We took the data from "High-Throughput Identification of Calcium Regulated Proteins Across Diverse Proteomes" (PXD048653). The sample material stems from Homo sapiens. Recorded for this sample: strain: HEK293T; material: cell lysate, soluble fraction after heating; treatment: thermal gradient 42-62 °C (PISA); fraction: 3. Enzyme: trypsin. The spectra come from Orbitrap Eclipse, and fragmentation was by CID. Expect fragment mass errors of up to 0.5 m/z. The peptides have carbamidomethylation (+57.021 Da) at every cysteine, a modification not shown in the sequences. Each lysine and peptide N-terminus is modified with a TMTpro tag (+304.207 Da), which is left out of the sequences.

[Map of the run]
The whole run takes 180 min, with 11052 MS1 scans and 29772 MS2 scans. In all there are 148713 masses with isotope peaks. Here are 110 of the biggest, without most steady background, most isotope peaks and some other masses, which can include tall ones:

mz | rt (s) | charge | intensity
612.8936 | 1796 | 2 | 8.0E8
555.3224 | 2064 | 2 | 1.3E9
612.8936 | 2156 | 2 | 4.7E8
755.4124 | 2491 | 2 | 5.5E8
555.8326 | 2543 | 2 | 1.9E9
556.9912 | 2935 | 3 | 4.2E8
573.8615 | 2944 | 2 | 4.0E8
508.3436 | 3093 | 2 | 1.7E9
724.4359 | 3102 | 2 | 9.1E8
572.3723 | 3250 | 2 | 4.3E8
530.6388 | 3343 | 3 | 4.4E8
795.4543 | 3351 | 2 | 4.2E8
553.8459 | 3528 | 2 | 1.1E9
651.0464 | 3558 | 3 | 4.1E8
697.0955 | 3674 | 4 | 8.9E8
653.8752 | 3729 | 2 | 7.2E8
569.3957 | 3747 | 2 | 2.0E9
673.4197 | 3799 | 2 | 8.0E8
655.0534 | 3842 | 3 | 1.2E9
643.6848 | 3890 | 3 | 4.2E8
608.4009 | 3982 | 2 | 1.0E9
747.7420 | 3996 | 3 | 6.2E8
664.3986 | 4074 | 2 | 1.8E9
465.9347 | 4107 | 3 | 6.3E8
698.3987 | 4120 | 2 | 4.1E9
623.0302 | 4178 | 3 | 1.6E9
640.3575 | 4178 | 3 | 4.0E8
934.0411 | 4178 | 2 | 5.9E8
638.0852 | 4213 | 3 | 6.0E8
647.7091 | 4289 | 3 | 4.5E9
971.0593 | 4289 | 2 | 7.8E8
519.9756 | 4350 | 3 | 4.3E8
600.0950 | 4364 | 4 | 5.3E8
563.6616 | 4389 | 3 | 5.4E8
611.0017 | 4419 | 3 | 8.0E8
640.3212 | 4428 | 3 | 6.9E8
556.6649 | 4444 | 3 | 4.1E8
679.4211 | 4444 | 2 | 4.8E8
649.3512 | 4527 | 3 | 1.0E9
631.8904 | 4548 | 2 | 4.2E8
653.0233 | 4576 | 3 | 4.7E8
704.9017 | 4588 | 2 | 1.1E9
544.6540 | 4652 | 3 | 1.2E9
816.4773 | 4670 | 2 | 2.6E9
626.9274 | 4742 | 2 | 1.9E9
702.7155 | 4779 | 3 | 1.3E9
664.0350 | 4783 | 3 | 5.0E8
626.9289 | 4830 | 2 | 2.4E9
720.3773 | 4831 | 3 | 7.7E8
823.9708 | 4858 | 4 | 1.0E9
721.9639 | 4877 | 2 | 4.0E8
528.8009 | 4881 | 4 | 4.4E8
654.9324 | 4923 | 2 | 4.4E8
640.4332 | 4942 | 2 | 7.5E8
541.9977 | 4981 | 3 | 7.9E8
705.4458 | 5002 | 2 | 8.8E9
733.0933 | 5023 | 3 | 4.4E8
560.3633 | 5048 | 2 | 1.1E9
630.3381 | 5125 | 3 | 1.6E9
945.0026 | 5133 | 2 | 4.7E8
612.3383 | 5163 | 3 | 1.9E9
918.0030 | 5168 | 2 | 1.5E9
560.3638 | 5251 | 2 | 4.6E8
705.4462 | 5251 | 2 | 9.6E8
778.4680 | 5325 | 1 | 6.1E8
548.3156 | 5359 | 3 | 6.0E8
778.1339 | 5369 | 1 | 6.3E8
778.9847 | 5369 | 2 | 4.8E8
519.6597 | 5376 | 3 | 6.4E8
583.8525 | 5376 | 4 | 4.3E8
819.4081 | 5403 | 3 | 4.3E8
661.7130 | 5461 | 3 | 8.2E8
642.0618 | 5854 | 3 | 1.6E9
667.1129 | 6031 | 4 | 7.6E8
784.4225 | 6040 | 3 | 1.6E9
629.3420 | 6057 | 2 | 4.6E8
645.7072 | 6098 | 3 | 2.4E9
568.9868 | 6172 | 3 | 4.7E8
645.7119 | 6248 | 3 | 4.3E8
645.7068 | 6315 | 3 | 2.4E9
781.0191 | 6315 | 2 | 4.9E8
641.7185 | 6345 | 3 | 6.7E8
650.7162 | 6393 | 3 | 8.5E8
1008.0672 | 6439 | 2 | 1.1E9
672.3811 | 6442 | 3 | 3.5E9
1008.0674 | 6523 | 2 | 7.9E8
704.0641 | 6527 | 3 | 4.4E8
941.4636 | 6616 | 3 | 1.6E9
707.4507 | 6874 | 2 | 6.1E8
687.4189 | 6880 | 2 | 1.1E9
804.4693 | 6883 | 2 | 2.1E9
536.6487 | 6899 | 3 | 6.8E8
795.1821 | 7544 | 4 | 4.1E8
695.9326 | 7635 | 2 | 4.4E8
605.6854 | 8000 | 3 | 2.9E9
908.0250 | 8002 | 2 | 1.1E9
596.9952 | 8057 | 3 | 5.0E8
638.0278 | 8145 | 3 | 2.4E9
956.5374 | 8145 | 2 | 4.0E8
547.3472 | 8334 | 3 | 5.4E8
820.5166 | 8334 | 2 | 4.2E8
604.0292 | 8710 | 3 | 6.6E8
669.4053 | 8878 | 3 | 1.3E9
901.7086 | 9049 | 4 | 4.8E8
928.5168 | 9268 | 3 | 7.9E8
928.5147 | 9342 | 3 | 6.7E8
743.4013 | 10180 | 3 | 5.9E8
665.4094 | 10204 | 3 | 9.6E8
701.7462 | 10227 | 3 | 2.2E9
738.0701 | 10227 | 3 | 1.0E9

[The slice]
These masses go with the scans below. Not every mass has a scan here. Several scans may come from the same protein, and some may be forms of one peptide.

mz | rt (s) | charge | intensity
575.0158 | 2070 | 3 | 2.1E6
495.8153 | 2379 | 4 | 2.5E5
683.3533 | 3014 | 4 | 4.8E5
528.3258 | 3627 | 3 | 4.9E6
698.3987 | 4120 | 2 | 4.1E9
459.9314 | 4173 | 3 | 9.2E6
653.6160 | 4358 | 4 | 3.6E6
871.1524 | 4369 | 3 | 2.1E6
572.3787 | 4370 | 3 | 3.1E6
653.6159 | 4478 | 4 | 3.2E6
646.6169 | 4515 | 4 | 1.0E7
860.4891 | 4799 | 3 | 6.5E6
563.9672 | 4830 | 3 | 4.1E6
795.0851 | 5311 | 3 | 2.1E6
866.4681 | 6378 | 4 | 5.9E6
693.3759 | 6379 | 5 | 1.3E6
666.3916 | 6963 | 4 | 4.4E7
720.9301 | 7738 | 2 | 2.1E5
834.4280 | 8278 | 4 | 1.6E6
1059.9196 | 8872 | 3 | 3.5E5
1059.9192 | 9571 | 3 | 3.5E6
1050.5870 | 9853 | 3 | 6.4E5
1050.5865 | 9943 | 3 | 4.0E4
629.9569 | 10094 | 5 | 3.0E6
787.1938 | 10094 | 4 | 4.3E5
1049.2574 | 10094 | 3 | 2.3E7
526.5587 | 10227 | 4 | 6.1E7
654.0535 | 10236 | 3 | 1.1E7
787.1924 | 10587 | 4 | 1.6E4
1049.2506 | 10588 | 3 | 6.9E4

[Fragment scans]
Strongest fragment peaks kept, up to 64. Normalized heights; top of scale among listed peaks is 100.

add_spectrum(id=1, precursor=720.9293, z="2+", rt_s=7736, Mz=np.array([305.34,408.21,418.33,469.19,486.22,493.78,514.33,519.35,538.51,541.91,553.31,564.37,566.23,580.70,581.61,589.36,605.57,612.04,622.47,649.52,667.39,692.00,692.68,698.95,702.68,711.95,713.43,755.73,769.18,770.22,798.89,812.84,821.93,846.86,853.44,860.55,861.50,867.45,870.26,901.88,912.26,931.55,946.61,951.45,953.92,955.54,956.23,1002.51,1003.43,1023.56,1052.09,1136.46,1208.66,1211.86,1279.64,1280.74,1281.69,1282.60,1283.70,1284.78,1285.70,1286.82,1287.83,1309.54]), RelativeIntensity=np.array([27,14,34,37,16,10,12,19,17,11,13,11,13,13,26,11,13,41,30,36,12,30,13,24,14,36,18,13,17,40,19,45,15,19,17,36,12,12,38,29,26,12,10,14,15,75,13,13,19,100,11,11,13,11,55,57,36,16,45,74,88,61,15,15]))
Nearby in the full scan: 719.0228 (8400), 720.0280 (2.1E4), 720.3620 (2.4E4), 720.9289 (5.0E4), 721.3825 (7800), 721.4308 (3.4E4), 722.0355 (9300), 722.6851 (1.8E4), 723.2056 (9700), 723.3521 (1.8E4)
Best candidate: IYFGGLPTLR, 55%
Identified fragments: 418.33 (b1), 486.22 (y4), 553.31 (a2), 711.95 (prec-H2O++), 713.43 (y7), 860.55 (y8), 861.50 (y8 M+1), 955.54 (b6), 1023.56 (y9)

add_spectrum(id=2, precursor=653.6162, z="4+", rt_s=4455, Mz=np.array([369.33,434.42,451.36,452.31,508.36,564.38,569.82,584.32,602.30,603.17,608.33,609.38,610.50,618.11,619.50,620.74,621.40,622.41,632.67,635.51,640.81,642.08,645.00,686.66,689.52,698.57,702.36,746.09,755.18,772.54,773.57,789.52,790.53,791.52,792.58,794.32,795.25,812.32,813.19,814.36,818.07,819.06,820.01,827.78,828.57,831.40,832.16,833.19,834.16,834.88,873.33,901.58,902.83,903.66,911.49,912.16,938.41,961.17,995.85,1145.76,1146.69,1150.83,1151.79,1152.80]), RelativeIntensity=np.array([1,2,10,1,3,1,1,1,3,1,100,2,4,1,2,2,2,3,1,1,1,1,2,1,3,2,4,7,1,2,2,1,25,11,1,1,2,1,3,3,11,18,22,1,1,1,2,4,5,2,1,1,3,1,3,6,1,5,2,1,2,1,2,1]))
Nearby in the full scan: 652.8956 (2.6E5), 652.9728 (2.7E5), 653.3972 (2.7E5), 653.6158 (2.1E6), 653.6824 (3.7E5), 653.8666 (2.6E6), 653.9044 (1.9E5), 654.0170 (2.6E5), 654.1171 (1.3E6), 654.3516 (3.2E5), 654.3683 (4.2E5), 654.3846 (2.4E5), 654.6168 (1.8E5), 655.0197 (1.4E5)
Best candidate: KLW[Dioxidation]GDRYFDPANGK, 80%
Identified fragments: 451.36 (y1), 452.31 (y1 M+1), 508.36 (y2), 608.33 (y8++ or b9+++), 622.41 (y3), 790.53 (y5), 791.52 (y5 M+1), 911.49 (b9++)

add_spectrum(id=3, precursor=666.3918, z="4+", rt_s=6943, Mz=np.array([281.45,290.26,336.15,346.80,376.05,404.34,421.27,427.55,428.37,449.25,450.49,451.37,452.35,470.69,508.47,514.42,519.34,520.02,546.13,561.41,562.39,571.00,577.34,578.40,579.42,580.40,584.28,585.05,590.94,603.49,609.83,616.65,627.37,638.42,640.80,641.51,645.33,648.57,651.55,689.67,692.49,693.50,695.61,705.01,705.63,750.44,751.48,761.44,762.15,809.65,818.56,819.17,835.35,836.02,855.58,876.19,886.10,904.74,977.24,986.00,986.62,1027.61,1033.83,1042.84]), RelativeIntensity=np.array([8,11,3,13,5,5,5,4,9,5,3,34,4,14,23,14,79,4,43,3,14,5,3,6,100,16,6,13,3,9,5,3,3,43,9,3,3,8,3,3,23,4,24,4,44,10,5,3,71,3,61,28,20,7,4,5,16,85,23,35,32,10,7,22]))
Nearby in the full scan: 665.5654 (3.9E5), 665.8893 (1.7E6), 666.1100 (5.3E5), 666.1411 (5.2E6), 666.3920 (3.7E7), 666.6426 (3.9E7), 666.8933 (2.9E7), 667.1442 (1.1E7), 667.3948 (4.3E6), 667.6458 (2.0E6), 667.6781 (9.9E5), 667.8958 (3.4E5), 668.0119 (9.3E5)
Best candidate: TKEEALELIN[Deamidated]GYIQK, 98%
Identified fragments: 290.26 (y2++), 346.80 (y3++), 428.37 (y4++), 451.37 (y1), 452.35 (y1 M+1), 514.42 (y6++), 561.41 (y2-H2O), 562.39 (y2-NH3 or y7-NH3++), 571.00 (y7++), 579.42 (y2), 580.40 (y2 M+1), 627.37 (y8++), 640.80 (b6++), 692.49 (y3), 693.50 (y3 M+1), 705.63 (b7++), 762.15 (b8++), 818.56 (b9++), 855.58 (y4), 876.19 (b10++), 904.74 (b11++), 977.24 (b12-H2O++), 986.00 (b12++), 1027.61 (y6), 1042.84 (b13++)

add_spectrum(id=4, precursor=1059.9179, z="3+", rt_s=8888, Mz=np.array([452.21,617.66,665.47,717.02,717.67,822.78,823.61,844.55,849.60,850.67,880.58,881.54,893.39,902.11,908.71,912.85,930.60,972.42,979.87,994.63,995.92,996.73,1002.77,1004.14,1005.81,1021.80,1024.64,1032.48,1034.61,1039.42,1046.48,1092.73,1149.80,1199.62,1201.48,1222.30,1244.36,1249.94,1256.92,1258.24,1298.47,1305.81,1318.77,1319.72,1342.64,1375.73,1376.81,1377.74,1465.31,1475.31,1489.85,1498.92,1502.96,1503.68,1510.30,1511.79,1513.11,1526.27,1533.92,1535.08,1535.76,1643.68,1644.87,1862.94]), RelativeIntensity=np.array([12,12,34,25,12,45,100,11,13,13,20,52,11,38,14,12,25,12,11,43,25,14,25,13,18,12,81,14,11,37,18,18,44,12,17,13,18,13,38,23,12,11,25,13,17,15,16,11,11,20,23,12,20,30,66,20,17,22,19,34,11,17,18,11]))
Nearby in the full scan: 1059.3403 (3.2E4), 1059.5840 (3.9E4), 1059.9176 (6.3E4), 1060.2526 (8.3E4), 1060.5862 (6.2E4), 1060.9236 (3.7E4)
Best candidate: KIW[Dioxidation]CFGPDGTGPNILTDITK, 80%
Identified fragments: 665.47 (y3), 717.02 (b6++), 822.78 (a2 or b8++), 881.54 (y5), 902.11 (y15++ or b10++), 930.60 (b11++), 994.63 (y6), 1092.73 (b14++), 1199.62 (b16++), 1256.92 (b17++), 1318.77 (y9), 1319.72 (y9 M+1), 1375.73 (y10 or b5), 1511.79 (b7-H2O), 1533.92 (y12)

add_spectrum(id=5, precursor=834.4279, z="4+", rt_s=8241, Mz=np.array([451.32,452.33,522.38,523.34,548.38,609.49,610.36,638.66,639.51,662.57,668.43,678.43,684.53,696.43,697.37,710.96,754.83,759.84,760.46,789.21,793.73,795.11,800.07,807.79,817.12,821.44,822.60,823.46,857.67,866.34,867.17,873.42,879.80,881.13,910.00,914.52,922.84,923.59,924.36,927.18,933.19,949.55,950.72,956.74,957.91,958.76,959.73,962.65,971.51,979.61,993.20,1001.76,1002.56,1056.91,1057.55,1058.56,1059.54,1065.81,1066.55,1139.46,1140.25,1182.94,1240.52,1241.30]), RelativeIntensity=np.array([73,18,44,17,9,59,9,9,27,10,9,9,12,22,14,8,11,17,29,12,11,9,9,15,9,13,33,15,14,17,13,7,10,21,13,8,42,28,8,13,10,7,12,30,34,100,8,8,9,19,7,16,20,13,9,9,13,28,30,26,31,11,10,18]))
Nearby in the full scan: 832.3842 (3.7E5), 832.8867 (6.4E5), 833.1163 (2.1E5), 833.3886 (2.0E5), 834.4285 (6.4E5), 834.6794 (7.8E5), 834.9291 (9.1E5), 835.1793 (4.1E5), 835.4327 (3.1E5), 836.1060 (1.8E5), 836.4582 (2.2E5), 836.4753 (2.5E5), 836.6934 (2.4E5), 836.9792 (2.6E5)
Best candidate: IKSGEEDFESLASQFSDCSSAK, 99%
Identified fragments: 451.32 (y1), 452.33 (y1 M+1), 522.38 (y2), 523.34 (y2 M+1), 609.49 (y3), 610.36 (y3 M+1), 678.43 (y4-H2O), 684.53 (b7++), 696.43 (y4), 822.60 (a2 or b9++), 922.84 (b11++), 957.91 (b12++), 971.51 (y6), 1001.76 (b13++), 1065.81 (b14++), 1139.46 (b15++), 1182.94 (b16++), 1240.52 (b17++)

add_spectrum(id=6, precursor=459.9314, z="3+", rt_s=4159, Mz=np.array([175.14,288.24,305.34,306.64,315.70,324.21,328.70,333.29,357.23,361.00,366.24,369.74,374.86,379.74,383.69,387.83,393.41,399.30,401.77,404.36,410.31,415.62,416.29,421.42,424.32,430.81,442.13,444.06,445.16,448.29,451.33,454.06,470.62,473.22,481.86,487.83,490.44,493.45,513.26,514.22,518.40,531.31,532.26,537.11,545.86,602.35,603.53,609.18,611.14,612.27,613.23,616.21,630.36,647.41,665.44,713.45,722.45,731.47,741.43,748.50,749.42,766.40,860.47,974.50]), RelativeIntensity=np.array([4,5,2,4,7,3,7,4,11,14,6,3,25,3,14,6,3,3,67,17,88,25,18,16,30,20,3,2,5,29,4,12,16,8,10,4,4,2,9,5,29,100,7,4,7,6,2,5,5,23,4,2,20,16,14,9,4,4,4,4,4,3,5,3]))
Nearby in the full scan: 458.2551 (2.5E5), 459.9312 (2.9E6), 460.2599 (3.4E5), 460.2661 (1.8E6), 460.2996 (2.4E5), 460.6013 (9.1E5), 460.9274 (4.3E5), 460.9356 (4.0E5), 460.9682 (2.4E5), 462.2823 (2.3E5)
Best candidate: VNFT[Dehydrated]VDQIR, 85%
Identified fragments: 175.14 (y1), 288.24 (y2), 315.70 (y5++), 357.23 (y6++), 374.86 (b4++), 399.30 (y3-NH3), 404.36 (b1), 416.29 (y3), 424.32 (b5++), 430.81 (y7++), 454.06 (prec-H2O+++), 481.86 (b6++), 487.83 (y8++), 490.44 (a2), 518.40 (b2), 531.31 (y4), 532.26 (y4 M+1), 545.86 (b7++), 602.35 (b8++), 630.36 (y5), 647.41 (b3-H2O), 665.44 (b3), 713.45 (y6), 731.47 (b4-NH3), 748.50 (b4), 860.47 (y7), 974.50 (y8)

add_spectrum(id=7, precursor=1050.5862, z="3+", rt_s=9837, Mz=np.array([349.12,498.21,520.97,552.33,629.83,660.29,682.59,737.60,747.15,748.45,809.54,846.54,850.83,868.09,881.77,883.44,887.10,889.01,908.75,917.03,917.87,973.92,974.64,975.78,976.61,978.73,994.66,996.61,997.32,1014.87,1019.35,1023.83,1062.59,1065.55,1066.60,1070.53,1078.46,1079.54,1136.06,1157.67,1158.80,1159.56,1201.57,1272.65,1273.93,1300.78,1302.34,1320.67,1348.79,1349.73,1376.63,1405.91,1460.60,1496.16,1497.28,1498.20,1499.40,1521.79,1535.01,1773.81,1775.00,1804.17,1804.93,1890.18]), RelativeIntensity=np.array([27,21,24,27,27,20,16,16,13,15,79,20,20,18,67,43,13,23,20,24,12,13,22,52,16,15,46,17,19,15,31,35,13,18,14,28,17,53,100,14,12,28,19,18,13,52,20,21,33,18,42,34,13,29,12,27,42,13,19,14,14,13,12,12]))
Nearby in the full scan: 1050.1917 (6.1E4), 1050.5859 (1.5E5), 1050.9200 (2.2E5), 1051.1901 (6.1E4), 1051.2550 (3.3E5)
Best candidate: KIW[Trp->Kynurenin]CFGPDGTGPNILTDITK, 85%
Identified fragments: 520.97 (b3++), 552.33 (y2), 737.60 (b1), 850.83 (b2), 881.77 (y5), 975.78 (y16++), 994.66 (y6), 1078.46 (b14++), 1300.78 (y9-H2O)

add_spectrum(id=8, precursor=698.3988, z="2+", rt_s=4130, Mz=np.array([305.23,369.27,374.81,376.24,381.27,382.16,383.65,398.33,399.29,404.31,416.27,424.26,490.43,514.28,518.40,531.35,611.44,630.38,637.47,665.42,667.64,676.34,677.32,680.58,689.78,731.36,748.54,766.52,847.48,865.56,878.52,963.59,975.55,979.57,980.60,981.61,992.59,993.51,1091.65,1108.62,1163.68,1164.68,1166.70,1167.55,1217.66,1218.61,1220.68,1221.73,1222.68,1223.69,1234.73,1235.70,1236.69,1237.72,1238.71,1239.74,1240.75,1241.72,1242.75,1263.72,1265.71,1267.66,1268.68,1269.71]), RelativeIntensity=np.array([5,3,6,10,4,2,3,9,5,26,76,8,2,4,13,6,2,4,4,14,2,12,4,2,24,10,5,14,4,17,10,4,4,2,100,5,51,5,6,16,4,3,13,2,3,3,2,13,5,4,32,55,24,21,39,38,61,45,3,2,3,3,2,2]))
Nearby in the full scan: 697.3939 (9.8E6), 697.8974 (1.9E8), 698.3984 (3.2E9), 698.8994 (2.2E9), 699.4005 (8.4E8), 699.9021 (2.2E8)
Relative to scan 6, the neutral mass is about 18.01 Da heavier. Shared peaks include scan 6's b1, b2, b3, y3, y4 and y5. Moved by the same mass: that scan's b4 to 766.52, y6 to 731.36, y7 to 878.52, y8 to 992.59.
Best candidate: VNFTVDQIR, 99%
Identified fragments: 376.24 (a1), 398.33 (y3-H2O), 404.31 (b1), 416.27 (y3), 490.43 (a2), 514.28 (y4-NH3), 518.40 (b2), 531.35 (y4), 630.38 (y5), 637.47 (a3), 665.42 (b3), 731.36 (y6), 748.54 (b4-H2O), 766.52 (b4), 847.48 (b5-H2O), 865.56 (b5), 878.52 (y7), 963.59 (b6-NH3), 975.55 (y8-NH3), 980.60 (b6), 981.61 (b6 M+1), 992.59 (y8), 993.51 (y8 M+1), 1091.65 (b7-NH3), 1108.62 (b7), 1221.73 (b8), 1222.68 (b8 M+1)

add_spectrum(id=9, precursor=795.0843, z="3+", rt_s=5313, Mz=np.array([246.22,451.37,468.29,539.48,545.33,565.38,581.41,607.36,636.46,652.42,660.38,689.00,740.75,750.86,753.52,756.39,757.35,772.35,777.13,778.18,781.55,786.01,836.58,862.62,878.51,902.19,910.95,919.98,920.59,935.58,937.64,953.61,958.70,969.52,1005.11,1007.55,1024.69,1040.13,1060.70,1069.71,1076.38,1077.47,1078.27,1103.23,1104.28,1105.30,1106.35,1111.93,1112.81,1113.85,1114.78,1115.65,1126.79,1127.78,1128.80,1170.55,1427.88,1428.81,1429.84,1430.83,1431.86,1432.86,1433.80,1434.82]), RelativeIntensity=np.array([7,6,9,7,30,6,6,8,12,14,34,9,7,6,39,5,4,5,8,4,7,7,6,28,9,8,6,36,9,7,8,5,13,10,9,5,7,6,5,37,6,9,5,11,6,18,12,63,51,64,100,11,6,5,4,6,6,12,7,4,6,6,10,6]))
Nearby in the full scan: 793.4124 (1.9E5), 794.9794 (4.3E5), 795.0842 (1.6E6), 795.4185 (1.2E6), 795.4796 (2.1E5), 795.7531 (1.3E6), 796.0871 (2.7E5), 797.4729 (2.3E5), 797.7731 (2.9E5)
Best candidate: YLAEKYEW[Dioxidation]DVAEAR, 90%
Identified fragments: 246.22 (y2), 468.29 (b1), 545.33 (y5), 581.41 (b2), 607.36 (b5++), 652.42 (b3), 660.38 (y6), 689.00 (b6++), 753.52 (b7++), 781.55 (b4), 862.62 (b8++), 878.51 (y7), 902.19 (y12++), 910.95 (b9-H2O++), 919.98 (b9++), 958.70 (y13++), 969.52 (b10++), 1005.11 (b11++), 1007.55 (y8), 1060.70 (b12-H2O++), 1069.71 (b12++), 1105.30 (b13++), 1170.55 (y9)

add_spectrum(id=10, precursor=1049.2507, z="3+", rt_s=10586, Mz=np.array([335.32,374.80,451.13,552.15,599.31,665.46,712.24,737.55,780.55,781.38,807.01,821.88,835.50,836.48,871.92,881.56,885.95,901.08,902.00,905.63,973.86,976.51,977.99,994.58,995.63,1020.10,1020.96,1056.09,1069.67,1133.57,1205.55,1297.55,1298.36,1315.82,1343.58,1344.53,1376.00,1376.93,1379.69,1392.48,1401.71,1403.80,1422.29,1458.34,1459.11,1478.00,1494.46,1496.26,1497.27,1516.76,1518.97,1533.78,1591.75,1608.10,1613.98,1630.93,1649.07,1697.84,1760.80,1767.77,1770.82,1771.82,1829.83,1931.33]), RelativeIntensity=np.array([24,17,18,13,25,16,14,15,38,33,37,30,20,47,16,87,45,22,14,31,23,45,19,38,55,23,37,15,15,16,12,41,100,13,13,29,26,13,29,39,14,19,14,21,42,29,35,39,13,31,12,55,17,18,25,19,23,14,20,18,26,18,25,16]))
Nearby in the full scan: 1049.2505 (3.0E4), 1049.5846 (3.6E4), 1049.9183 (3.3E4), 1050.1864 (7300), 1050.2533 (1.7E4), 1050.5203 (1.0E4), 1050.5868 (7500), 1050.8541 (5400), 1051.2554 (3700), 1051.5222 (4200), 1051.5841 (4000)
Compared with scan 7, this peptide measures about 4.01 Da lighter. Recurring here: that scan's b1, y2, y5 and y6.
Best candidate: KIWCFGPDGTGPNILTDITK, 99%
Identified fragments: 451.13 (y1), 552.15 (y2), 599.31 (b4++), 665.46 (y3), 737.55 (b1), 780.55 (y4), 807.01 (b8++), 835.50 (b9++), 881.56 (y5), 885.95 (b10++), 905.63 (b11-H2O++), 994.58 (y6), 1020.10 (b13++), 1133.57 (b15++), 1205.55 (y19++), 1297.55 (b18++), 1315.82 (a5), 1343.58 (b5), 1376.00 (y10), 1376.93 (y10 M+1), 1533.78 (y12), 1630.93 (y13-H2O), 1649.07 (y13), 1770.82 (b10), 1771.82 (b10 M+1)

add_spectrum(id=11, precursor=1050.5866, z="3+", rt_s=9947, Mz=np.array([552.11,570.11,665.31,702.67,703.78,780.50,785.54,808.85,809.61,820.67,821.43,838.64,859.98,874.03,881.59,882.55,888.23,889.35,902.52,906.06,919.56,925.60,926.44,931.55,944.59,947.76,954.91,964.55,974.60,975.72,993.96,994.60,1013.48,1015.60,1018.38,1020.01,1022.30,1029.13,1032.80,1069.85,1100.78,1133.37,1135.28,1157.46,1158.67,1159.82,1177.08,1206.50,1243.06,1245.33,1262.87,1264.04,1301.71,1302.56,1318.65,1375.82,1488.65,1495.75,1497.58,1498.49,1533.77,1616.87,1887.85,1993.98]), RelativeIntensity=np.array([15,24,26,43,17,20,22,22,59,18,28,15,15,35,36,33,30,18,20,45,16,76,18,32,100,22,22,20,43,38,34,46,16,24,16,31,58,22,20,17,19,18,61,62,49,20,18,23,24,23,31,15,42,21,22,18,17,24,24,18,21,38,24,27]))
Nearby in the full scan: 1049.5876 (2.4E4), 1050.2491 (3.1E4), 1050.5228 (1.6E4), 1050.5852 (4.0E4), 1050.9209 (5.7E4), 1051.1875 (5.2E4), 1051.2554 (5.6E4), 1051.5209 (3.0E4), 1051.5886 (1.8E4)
Relative to scan 10, this peptide measures about 4.01 Da heavier. Recurring here: that scan's y3, y4, y5, y6, y10 and y12. Moved by the same mass, divided by the ion's charge: scan 10's b8++ to 808.85, b10++ to 888.23, b13++ to 1022.30, b15++ to 1135.28.
Best candidate: KIW[Trp->Kynurenin]CFGPDGTGPNILTDITK, 85%
Identified fragments: 665.31 (y3), 780.50 (y4), 808.85 (b8++), 881.59 (y5), 888.23 (b10++), 994.60 (y6), 1013.48 (b13-NH3++ or b13-H2O++), 1022.30 (b13++), 1069.85 (b14-H2O++), 1135.28 (b15++), 1177.08 (b16-NH3++ or b16-H2O++), 1243.06 (b17++), 1318.65 (y9), 1375.82 (y10), 1533.77 (y12), 1616.87 (b8)

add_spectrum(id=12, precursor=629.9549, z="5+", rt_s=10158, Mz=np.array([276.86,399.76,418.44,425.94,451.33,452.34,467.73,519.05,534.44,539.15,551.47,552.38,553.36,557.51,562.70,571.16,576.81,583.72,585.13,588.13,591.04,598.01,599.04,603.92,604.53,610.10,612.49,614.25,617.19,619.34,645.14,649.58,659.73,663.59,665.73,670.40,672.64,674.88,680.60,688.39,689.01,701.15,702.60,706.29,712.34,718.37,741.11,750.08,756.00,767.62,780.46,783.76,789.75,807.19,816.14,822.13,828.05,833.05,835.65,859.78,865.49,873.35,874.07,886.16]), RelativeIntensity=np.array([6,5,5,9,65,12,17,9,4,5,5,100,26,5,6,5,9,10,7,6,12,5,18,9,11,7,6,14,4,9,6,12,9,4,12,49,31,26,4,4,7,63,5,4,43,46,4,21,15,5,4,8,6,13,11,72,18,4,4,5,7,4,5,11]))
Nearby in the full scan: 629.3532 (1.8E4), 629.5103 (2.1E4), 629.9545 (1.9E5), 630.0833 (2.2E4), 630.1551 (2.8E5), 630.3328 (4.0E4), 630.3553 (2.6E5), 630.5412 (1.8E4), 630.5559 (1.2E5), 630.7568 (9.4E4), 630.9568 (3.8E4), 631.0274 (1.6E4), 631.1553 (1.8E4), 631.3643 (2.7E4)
Same neutral mass as scan 10, in a different charge state, but 7 min earlier. Shared peaks include scan 10's b4++, b8++, b10++, y1, y2 and y4.
Best candidate: KIWCFGPDGTGPNILTDITK, 99%
Identified fragments: 425.94 (b2++), 451.33 (y1), 452.34 (y1 M+1), 519.05 (b3++), 534.44 (y2-H2O), 552.38 (y2), 553.36 (y2 M+1), 599.04 (b4++), 672.64 (b5++), 688.39 (y10++), 701.15 (b6++), 767.62 (y12++), 780.46 (y4), 807.19 (b8++), 816.14 (y13-H2O++), 886.16 (b10++)

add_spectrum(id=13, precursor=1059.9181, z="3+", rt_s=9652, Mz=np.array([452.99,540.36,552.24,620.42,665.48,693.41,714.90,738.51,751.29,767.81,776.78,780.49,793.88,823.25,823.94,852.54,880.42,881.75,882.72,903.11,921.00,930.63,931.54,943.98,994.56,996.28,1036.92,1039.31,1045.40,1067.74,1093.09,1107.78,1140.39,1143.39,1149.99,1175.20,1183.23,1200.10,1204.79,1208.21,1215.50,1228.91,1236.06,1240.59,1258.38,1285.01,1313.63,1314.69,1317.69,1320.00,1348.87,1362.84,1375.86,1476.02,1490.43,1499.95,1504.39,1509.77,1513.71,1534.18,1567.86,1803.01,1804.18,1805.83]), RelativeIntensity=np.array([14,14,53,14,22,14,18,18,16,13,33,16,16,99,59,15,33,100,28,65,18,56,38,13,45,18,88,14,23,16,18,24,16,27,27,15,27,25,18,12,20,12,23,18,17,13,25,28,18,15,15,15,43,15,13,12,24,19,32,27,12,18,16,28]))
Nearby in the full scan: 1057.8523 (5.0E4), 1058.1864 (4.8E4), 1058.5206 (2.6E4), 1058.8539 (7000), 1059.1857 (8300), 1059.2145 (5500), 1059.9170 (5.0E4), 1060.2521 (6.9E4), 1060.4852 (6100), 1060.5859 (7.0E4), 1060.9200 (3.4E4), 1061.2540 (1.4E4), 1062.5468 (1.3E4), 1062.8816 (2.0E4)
Compared with scan 12, this peptide measures about 31.99 Da heavier. Recurring here: scan 12's y2, y4 and y12++. Shifted by that mass, divided by the ion's charge: that scan's b8++ to 823.25.
Best candidate: KIW[Dioxidation]CFGPDGTGPNILTDITK, 80%
Identified fragments: 552.24 (y2), 665.48 (y3), 767.81 (y12++), 780.49 (y4), 823.25 (b8++), 881.75 (y5), 882.72 (y5 M+1), 930.63 (b11++), 994.56 (y6), 1107.78 (y7), 1140.39 (b15-H2O++), 1200.10 (b16++), 1204.79 (y8-NH3), 1228.91 (b4), 1313.63 (b18++), 1375.86 (y10 or b5), 1803.01 (y15 or b10)

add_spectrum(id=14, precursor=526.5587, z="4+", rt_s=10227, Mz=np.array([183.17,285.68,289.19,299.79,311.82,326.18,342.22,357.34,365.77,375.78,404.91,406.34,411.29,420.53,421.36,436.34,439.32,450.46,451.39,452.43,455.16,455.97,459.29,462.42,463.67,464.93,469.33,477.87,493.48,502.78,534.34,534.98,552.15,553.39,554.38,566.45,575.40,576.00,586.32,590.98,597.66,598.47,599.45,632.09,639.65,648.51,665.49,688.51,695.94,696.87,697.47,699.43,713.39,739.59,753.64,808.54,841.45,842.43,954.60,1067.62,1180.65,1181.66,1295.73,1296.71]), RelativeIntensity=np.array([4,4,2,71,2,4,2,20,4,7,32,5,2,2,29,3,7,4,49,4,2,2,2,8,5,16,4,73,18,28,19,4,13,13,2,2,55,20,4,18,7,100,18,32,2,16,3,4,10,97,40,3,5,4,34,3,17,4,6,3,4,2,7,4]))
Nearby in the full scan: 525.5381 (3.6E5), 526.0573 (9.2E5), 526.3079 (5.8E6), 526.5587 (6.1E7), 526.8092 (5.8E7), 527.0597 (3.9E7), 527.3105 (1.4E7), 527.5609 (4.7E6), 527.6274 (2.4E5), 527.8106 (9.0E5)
Best candidate: TFCQLILDPIFK, 99%
Identified fragments: 299.79 (y2++), 357.34 (b3++), 404.91 (y4++), 406.34 (b1), 421.36 (b4++), 451.39 (y1), 452.43 (y1 M+1), 462.42 (y5++), 477.87 (b5++), 534.34 (b6++), 575.40 (y7++), 590.98 (b7++), 598.47 (y2), 599.45 (y2 M+1), 632.09 (y8++), 648.51 (b8++), 695.94 (y9++), 696.87 (b9++), 713.39 (b3), 753.64 (b10++), 808.54 (y4), 841.45 (b4), 842.43 (b4 M+1), 954.60 (b5), 1067.62 (b6), 1180.65 (b7), 1181.66 (b7 M+1), 1295.73 (b8), 1296.71 (b8 M+1)

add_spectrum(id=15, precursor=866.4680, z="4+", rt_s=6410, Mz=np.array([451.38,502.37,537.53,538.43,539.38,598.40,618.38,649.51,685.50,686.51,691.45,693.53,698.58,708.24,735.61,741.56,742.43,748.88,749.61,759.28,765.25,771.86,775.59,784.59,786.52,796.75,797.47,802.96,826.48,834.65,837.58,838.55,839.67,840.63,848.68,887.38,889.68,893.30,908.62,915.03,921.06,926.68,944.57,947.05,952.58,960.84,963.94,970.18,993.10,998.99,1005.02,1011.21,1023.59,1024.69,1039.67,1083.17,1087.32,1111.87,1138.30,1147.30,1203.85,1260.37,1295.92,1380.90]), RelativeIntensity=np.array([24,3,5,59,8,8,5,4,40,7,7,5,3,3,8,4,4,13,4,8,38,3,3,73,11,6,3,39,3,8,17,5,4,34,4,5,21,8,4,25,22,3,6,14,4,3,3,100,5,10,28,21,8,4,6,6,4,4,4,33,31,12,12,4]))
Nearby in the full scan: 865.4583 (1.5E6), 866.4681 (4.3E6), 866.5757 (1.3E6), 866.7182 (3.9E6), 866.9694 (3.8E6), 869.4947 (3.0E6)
Best candidate: SQENKGEDAPLDQGSGAILASTFSK, 99%
Identified fragments: 451.38 (y1), 502.37 (b2-H2O), 538.43 (y2), 539.38 (y2 M+1), 649.51 (b3), 685.50 (y3), 686.51 (y3 M+1), 691.45 (b7++), 748.88 (b8++), 784.59 (b9++), 786.52 (y4), 834.65 (y14-H2O++), 889.68 (b11++), 926.68 (y6-H2O), 944.57 (y6), 947.05 (b12++), 1011.21 (b13++), 1083.17 (b15++), 1111.87 (b16++), 1147.30 (b17++), 1203.85 (b18++), 1260.37 (b19++), 1295.92 (b20++)

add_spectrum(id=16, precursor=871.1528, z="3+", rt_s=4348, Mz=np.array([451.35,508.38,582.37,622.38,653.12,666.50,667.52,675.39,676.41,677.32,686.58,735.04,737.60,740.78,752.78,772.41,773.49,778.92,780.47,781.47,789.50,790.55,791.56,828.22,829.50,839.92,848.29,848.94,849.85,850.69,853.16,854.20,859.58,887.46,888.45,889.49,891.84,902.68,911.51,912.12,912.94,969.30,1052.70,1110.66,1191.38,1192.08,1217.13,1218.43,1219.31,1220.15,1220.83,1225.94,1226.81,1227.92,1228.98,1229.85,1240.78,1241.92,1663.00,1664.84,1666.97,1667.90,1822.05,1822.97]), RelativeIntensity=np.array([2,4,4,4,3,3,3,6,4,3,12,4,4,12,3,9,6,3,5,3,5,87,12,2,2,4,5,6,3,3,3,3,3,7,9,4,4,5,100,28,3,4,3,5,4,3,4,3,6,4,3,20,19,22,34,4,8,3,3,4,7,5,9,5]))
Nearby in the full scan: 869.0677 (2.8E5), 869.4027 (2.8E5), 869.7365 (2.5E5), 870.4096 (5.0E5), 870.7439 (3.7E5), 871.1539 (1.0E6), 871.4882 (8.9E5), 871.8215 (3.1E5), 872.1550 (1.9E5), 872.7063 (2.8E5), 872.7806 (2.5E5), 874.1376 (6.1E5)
Best candidate: KLW[Dioxidation]GDRYFDPANGK, 85%
Identified fragments: 451.35 (y1), 508.38 (y2), 622.38 (y3), 675.39 (y4-H2O), 686.58 (y9++), 737.60 (b1), 772.41 (y11++ or y5-H2O), 780.47 (b7++), 790.55 (y5), 791.56 (y5 M+1), 854.20 (b8++), 887.46 (y6-H2O), 888.45 (y6-NH3), 889.49 (y6-NH3 M+1), 911.51 (b9++), 1240.78 (b5), 1241.92 (b5 M+1), 1822.05 (b9), 1822.97 (b9 M+1)

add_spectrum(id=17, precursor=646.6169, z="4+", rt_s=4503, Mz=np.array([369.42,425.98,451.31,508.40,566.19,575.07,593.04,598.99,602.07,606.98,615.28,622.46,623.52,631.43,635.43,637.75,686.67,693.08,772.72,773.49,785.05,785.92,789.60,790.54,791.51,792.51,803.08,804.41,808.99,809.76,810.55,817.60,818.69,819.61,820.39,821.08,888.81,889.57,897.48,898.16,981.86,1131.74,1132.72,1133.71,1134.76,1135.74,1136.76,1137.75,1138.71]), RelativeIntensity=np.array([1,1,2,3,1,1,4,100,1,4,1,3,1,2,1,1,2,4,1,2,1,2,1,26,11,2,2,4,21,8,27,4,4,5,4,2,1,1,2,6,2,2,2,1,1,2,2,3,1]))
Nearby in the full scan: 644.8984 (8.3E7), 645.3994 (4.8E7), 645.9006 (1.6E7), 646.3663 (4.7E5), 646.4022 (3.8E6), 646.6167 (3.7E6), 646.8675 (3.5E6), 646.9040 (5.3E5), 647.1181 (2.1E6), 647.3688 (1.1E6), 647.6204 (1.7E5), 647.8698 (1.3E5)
Against scan 16, the neutral mass is about 28.00 Da lighter. Shared peaks include scan 16's y2, y3 and y5.
Best candidate: KLW[Trp->Kynurenin]GDRYFDPANGK, 85%
Identified fragments: 508.40 (y2), 598.99 (b9+++), 606.98 (b5++), 622.46 (y3), 623.52 (y3 M+1), 790.54 (y5), 791.51 (y5 M+1)

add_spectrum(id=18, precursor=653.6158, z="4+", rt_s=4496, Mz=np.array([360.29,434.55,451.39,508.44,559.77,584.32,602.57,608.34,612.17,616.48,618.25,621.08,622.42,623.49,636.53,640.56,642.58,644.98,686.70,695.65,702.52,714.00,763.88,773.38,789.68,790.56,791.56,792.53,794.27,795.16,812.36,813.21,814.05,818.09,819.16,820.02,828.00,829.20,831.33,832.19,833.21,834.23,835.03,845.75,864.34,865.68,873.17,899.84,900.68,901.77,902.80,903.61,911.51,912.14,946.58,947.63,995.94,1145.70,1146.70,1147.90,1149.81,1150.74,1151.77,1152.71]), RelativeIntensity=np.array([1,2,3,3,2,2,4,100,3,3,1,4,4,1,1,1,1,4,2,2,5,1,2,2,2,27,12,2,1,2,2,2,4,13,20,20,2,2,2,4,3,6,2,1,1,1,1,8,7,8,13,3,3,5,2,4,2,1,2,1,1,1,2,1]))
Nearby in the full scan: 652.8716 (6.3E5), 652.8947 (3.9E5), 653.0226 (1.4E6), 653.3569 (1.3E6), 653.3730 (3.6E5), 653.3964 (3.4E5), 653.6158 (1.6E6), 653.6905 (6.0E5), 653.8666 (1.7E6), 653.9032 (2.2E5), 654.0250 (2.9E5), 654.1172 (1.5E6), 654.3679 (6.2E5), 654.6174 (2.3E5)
Same neutral mass as scan 16, at another charge, but 2 min later. Shared peaks include that scan's b9++, y1, y2, y3, y5 and y9++.
Best candidate: KLW[Dioxidation]GDRYFDPANGK, 80%
Identified fragments: 451.39 (y1), 508.44 (y2), 608.34 (y8++ or b9+++), 621.08 (b5++), 622.42 (y3), 623.49 (y3 M+1), 686.70 (y9++), 790.56 (y5), 791.56 (y5 M+1), 902.80 (b9-H2O++), 911.51 (b9++)

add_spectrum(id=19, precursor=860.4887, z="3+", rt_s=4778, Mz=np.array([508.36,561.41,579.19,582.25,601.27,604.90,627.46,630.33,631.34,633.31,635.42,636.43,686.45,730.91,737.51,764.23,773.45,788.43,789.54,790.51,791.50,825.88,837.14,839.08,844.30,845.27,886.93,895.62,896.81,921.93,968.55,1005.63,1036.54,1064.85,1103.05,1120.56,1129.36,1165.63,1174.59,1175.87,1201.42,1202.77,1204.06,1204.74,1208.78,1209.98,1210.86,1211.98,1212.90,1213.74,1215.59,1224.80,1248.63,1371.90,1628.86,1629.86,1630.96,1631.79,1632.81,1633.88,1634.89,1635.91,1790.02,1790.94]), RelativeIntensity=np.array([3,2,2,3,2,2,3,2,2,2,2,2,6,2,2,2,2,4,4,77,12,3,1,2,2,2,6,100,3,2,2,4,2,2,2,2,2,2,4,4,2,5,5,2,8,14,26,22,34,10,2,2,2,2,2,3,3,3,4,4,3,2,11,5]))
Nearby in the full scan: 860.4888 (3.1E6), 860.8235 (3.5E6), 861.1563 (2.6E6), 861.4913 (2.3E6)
Against scan 17, the neutral mass is about 3.99 Da lighter. Shared peaks include that scan's y2 and y5. Shifted by that mass, divided by the ion's charge: scan 17's b5++ to 604.90.
Best candidate: KLWGDRYFDPANGK, 99%
Identified fragments: 508.36 (y2), 604.90 (b5++), 686.45 (y9++), 773.45 (y5-NH3), 790.51 (y5), 791.50 (y5 M+1), 895.62 (b9++), 1208.78 (b5), 1215.59 (y8), 1790.02 (b9), 1790.94 (b9 M+1)

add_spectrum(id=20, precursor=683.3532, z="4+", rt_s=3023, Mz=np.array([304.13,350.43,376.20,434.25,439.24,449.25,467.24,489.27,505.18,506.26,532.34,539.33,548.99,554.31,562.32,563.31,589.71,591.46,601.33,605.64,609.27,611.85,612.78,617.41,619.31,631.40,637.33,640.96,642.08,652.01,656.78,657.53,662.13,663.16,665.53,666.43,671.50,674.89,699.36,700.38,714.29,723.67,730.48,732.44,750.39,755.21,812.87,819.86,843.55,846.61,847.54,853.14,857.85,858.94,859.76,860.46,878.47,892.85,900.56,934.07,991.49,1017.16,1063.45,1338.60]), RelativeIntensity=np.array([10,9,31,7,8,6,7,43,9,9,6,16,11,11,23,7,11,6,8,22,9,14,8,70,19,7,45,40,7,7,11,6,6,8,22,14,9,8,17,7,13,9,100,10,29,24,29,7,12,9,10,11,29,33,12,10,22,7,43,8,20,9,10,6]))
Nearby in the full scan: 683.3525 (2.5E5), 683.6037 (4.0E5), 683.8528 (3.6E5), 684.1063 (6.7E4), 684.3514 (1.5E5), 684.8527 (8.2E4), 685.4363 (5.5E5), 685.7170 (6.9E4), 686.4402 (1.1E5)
Best candidate: SGKQSIAIDDCTFHQCVR, 99%
Identified fragments: 350.43 (y5++), 434.25 (y3), 449.25 (b2), 548.99 (b5++), 554.31 (y8++), 562.32 (y4), 563.31 (y4 M+1), 605.64 (b6++), 611.85 (y9++), 617.41 (y15+++), 640.96 (b7++), 699.36 (y5), 700.38 (y5 M+1), 755.21 (b9++), 812.87 (b10++), 819.86 (b16+++), 846.61 (y6), 892.85 (b11++), 934.07 (b12-H2O++)

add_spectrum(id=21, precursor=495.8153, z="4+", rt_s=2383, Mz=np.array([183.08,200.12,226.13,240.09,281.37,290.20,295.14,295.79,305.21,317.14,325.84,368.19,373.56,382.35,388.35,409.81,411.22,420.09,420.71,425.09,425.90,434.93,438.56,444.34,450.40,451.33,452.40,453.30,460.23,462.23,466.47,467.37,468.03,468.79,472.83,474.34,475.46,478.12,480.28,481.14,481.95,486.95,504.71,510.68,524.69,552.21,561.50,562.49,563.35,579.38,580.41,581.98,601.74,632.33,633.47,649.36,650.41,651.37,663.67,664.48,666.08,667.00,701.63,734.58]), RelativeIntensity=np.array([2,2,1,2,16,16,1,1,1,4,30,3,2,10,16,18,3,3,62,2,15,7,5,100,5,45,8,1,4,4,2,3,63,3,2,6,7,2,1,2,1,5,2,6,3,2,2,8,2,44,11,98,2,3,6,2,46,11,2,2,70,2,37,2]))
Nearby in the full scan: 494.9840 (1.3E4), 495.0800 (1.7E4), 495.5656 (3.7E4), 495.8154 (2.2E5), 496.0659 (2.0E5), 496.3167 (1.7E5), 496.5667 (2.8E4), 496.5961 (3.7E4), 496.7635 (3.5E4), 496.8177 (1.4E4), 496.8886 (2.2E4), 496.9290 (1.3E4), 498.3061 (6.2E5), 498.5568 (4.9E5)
Best candidate: LKPTNPAAQK, 99%
Identified fragments: 290.20 (y2++), 325.84 (y3++), 409.81 (y5++), 425.90 (b2++), 451.33 (y1), 452.40 (y1 M+1), 579.38 (y2), 580.41 (y2 M+1), 581.98 (b5++), 650.41 (y3), 651.37 (y3 M+1), 666.08 (b7++), 701.63 (b8++)

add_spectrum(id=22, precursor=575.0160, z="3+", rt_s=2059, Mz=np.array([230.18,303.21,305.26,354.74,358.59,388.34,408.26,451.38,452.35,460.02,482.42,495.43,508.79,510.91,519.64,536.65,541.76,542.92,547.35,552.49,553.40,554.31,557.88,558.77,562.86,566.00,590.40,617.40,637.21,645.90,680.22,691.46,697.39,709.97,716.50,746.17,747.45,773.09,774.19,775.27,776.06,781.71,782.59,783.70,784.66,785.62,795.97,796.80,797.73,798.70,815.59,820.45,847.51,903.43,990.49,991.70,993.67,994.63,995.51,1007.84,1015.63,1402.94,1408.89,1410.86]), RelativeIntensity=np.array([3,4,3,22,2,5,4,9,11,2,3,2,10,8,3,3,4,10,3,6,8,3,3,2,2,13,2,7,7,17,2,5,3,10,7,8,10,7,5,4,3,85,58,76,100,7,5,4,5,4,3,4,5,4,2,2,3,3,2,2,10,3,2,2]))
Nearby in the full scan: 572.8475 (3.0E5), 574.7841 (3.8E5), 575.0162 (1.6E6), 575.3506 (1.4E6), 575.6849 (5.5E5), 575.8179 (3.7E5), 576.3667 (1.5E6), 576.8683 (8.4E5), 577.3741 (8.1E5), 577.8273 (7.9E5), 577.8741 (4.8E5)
Best candidate: PSQVVAETRK, 75%
Identified fragments: 354.74 (y3++), 408.26 (b5++), 451.38 (y1), 590.40 (y2-NH3), 617.40 (b3), 637.21 (b9++), 691.46 (y3-NH3), 716.50 (b4), 815.59 (b5), 1007.84 (y6), 1015.63 (b7)

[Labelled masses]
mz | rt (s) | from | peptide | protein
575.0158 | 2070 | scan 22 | PSQVVAETRK (uncertain) | EEF2, if the peptide is right
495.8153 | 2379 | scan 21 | LKPTNPAAQK | NUP98
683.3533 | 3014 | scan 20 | SGKQSIAIDDCTFHQCVR | AP2M1
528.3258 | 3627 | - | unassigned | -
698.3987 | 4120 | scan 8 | VNFTVDQIR | EEF2
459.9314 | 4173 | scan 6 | VNFT[Dehydrated]VDQIR | EEF2
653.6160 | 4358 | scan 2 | KLW[Dioxidation]GDRYFDPANGK (uncertain) | EEF2, if the peptide is right
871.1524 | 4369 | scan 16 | KLW[Dioxidation]GDRYFDPANGK | EEF2
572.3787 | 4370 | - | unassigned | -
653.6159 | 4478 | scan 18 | KLW[Dioxidation]GDRYFDPANGK (uncertain) | EEF2, if the peptide is right
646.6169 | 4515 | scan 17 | KLW[Trp->Kynurenin]GDRYFDPANGK | EEF2
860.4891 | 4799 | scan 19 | KLWGDRYFDPANGK | EEF2
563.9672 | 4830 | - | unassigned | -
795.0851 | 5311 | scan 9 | YLAEKYEW[Dioxidation]DVAEAR | EEF2
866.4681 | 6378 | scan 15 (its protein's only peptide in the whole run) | SQENKGEDAPLDQGSGAILASTFSK | WDR4 (rests on one peptide)
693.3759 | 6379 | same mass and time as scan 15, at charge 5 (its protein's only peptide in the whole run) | SQENKGEDAPLDQGSGAILASTFSK | WDR4 (rests on one peptide)
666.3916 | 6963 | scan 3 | TKEEALELIN[Deamidated]GYIQK | PIN1
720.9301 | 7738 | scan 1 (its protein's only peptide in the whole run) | IYFGGLPTLR (uncertain) | LAMA2, if the peptide is right (rests on one peptide)
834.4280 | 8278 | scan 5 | IKSGEEDFESLASQFSDCSSAK | PIN1
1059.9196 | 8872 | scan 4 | KIW[Dioxidation]CFGPDGTGPNILTDITK (uncertain) | EEF2, if the peptide is right
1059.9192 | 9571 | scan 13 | KIW[Dioxidation]CFGPDGTGPNILTDITK (uncertain) | EEF2, if the peptide is right
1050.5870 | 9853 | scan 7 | KIW[Trp->Kynurenin]CFGPDGTGPNILTDITK | EEF2
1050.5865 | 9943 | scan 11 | KIW[Trp->Kynurenin]CFGPDGTGPNILTDITK | EEF2
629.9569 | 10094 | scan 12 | KIWCFGPDGTGPNILTDITK | EEF2
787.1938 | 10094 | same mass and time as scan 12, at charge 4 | KIWCFGPDGTGPNILTDITK | EEF2
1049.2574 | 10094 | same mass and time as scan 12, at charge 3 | KIWCFGPDGTGPNILTDITK | EEF2
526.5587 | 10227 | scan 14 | TFCQLILDPIFK | EEF2
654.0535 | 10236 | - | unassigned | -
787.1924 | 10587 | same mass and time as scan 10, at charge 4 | KIWCFGPDGTGPNILTDITK | EEF2
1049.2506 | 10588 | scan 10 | KIWCFGPDGTGPNILTDITK | EEF2

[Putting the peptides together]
- Scans 3 and 5: 2 peptides of Peptidyl-prolyl cis-trans isomerase NIMA-interacting 1 (PIN1, Q13526). These scans cover residues 81-117 of its 163 residues.
- Scans 6, 7, 8, 9, 10, 11, 12, 14, 16, 17 and 19: 5 peptides of Elongation factor 2 (EEF2, P13639). These scans cover residues 2-10, 259-272, 288-299 and 634-667 of its 858 residues. Scans 2, 4, 13, 18 and 22 may belong here too.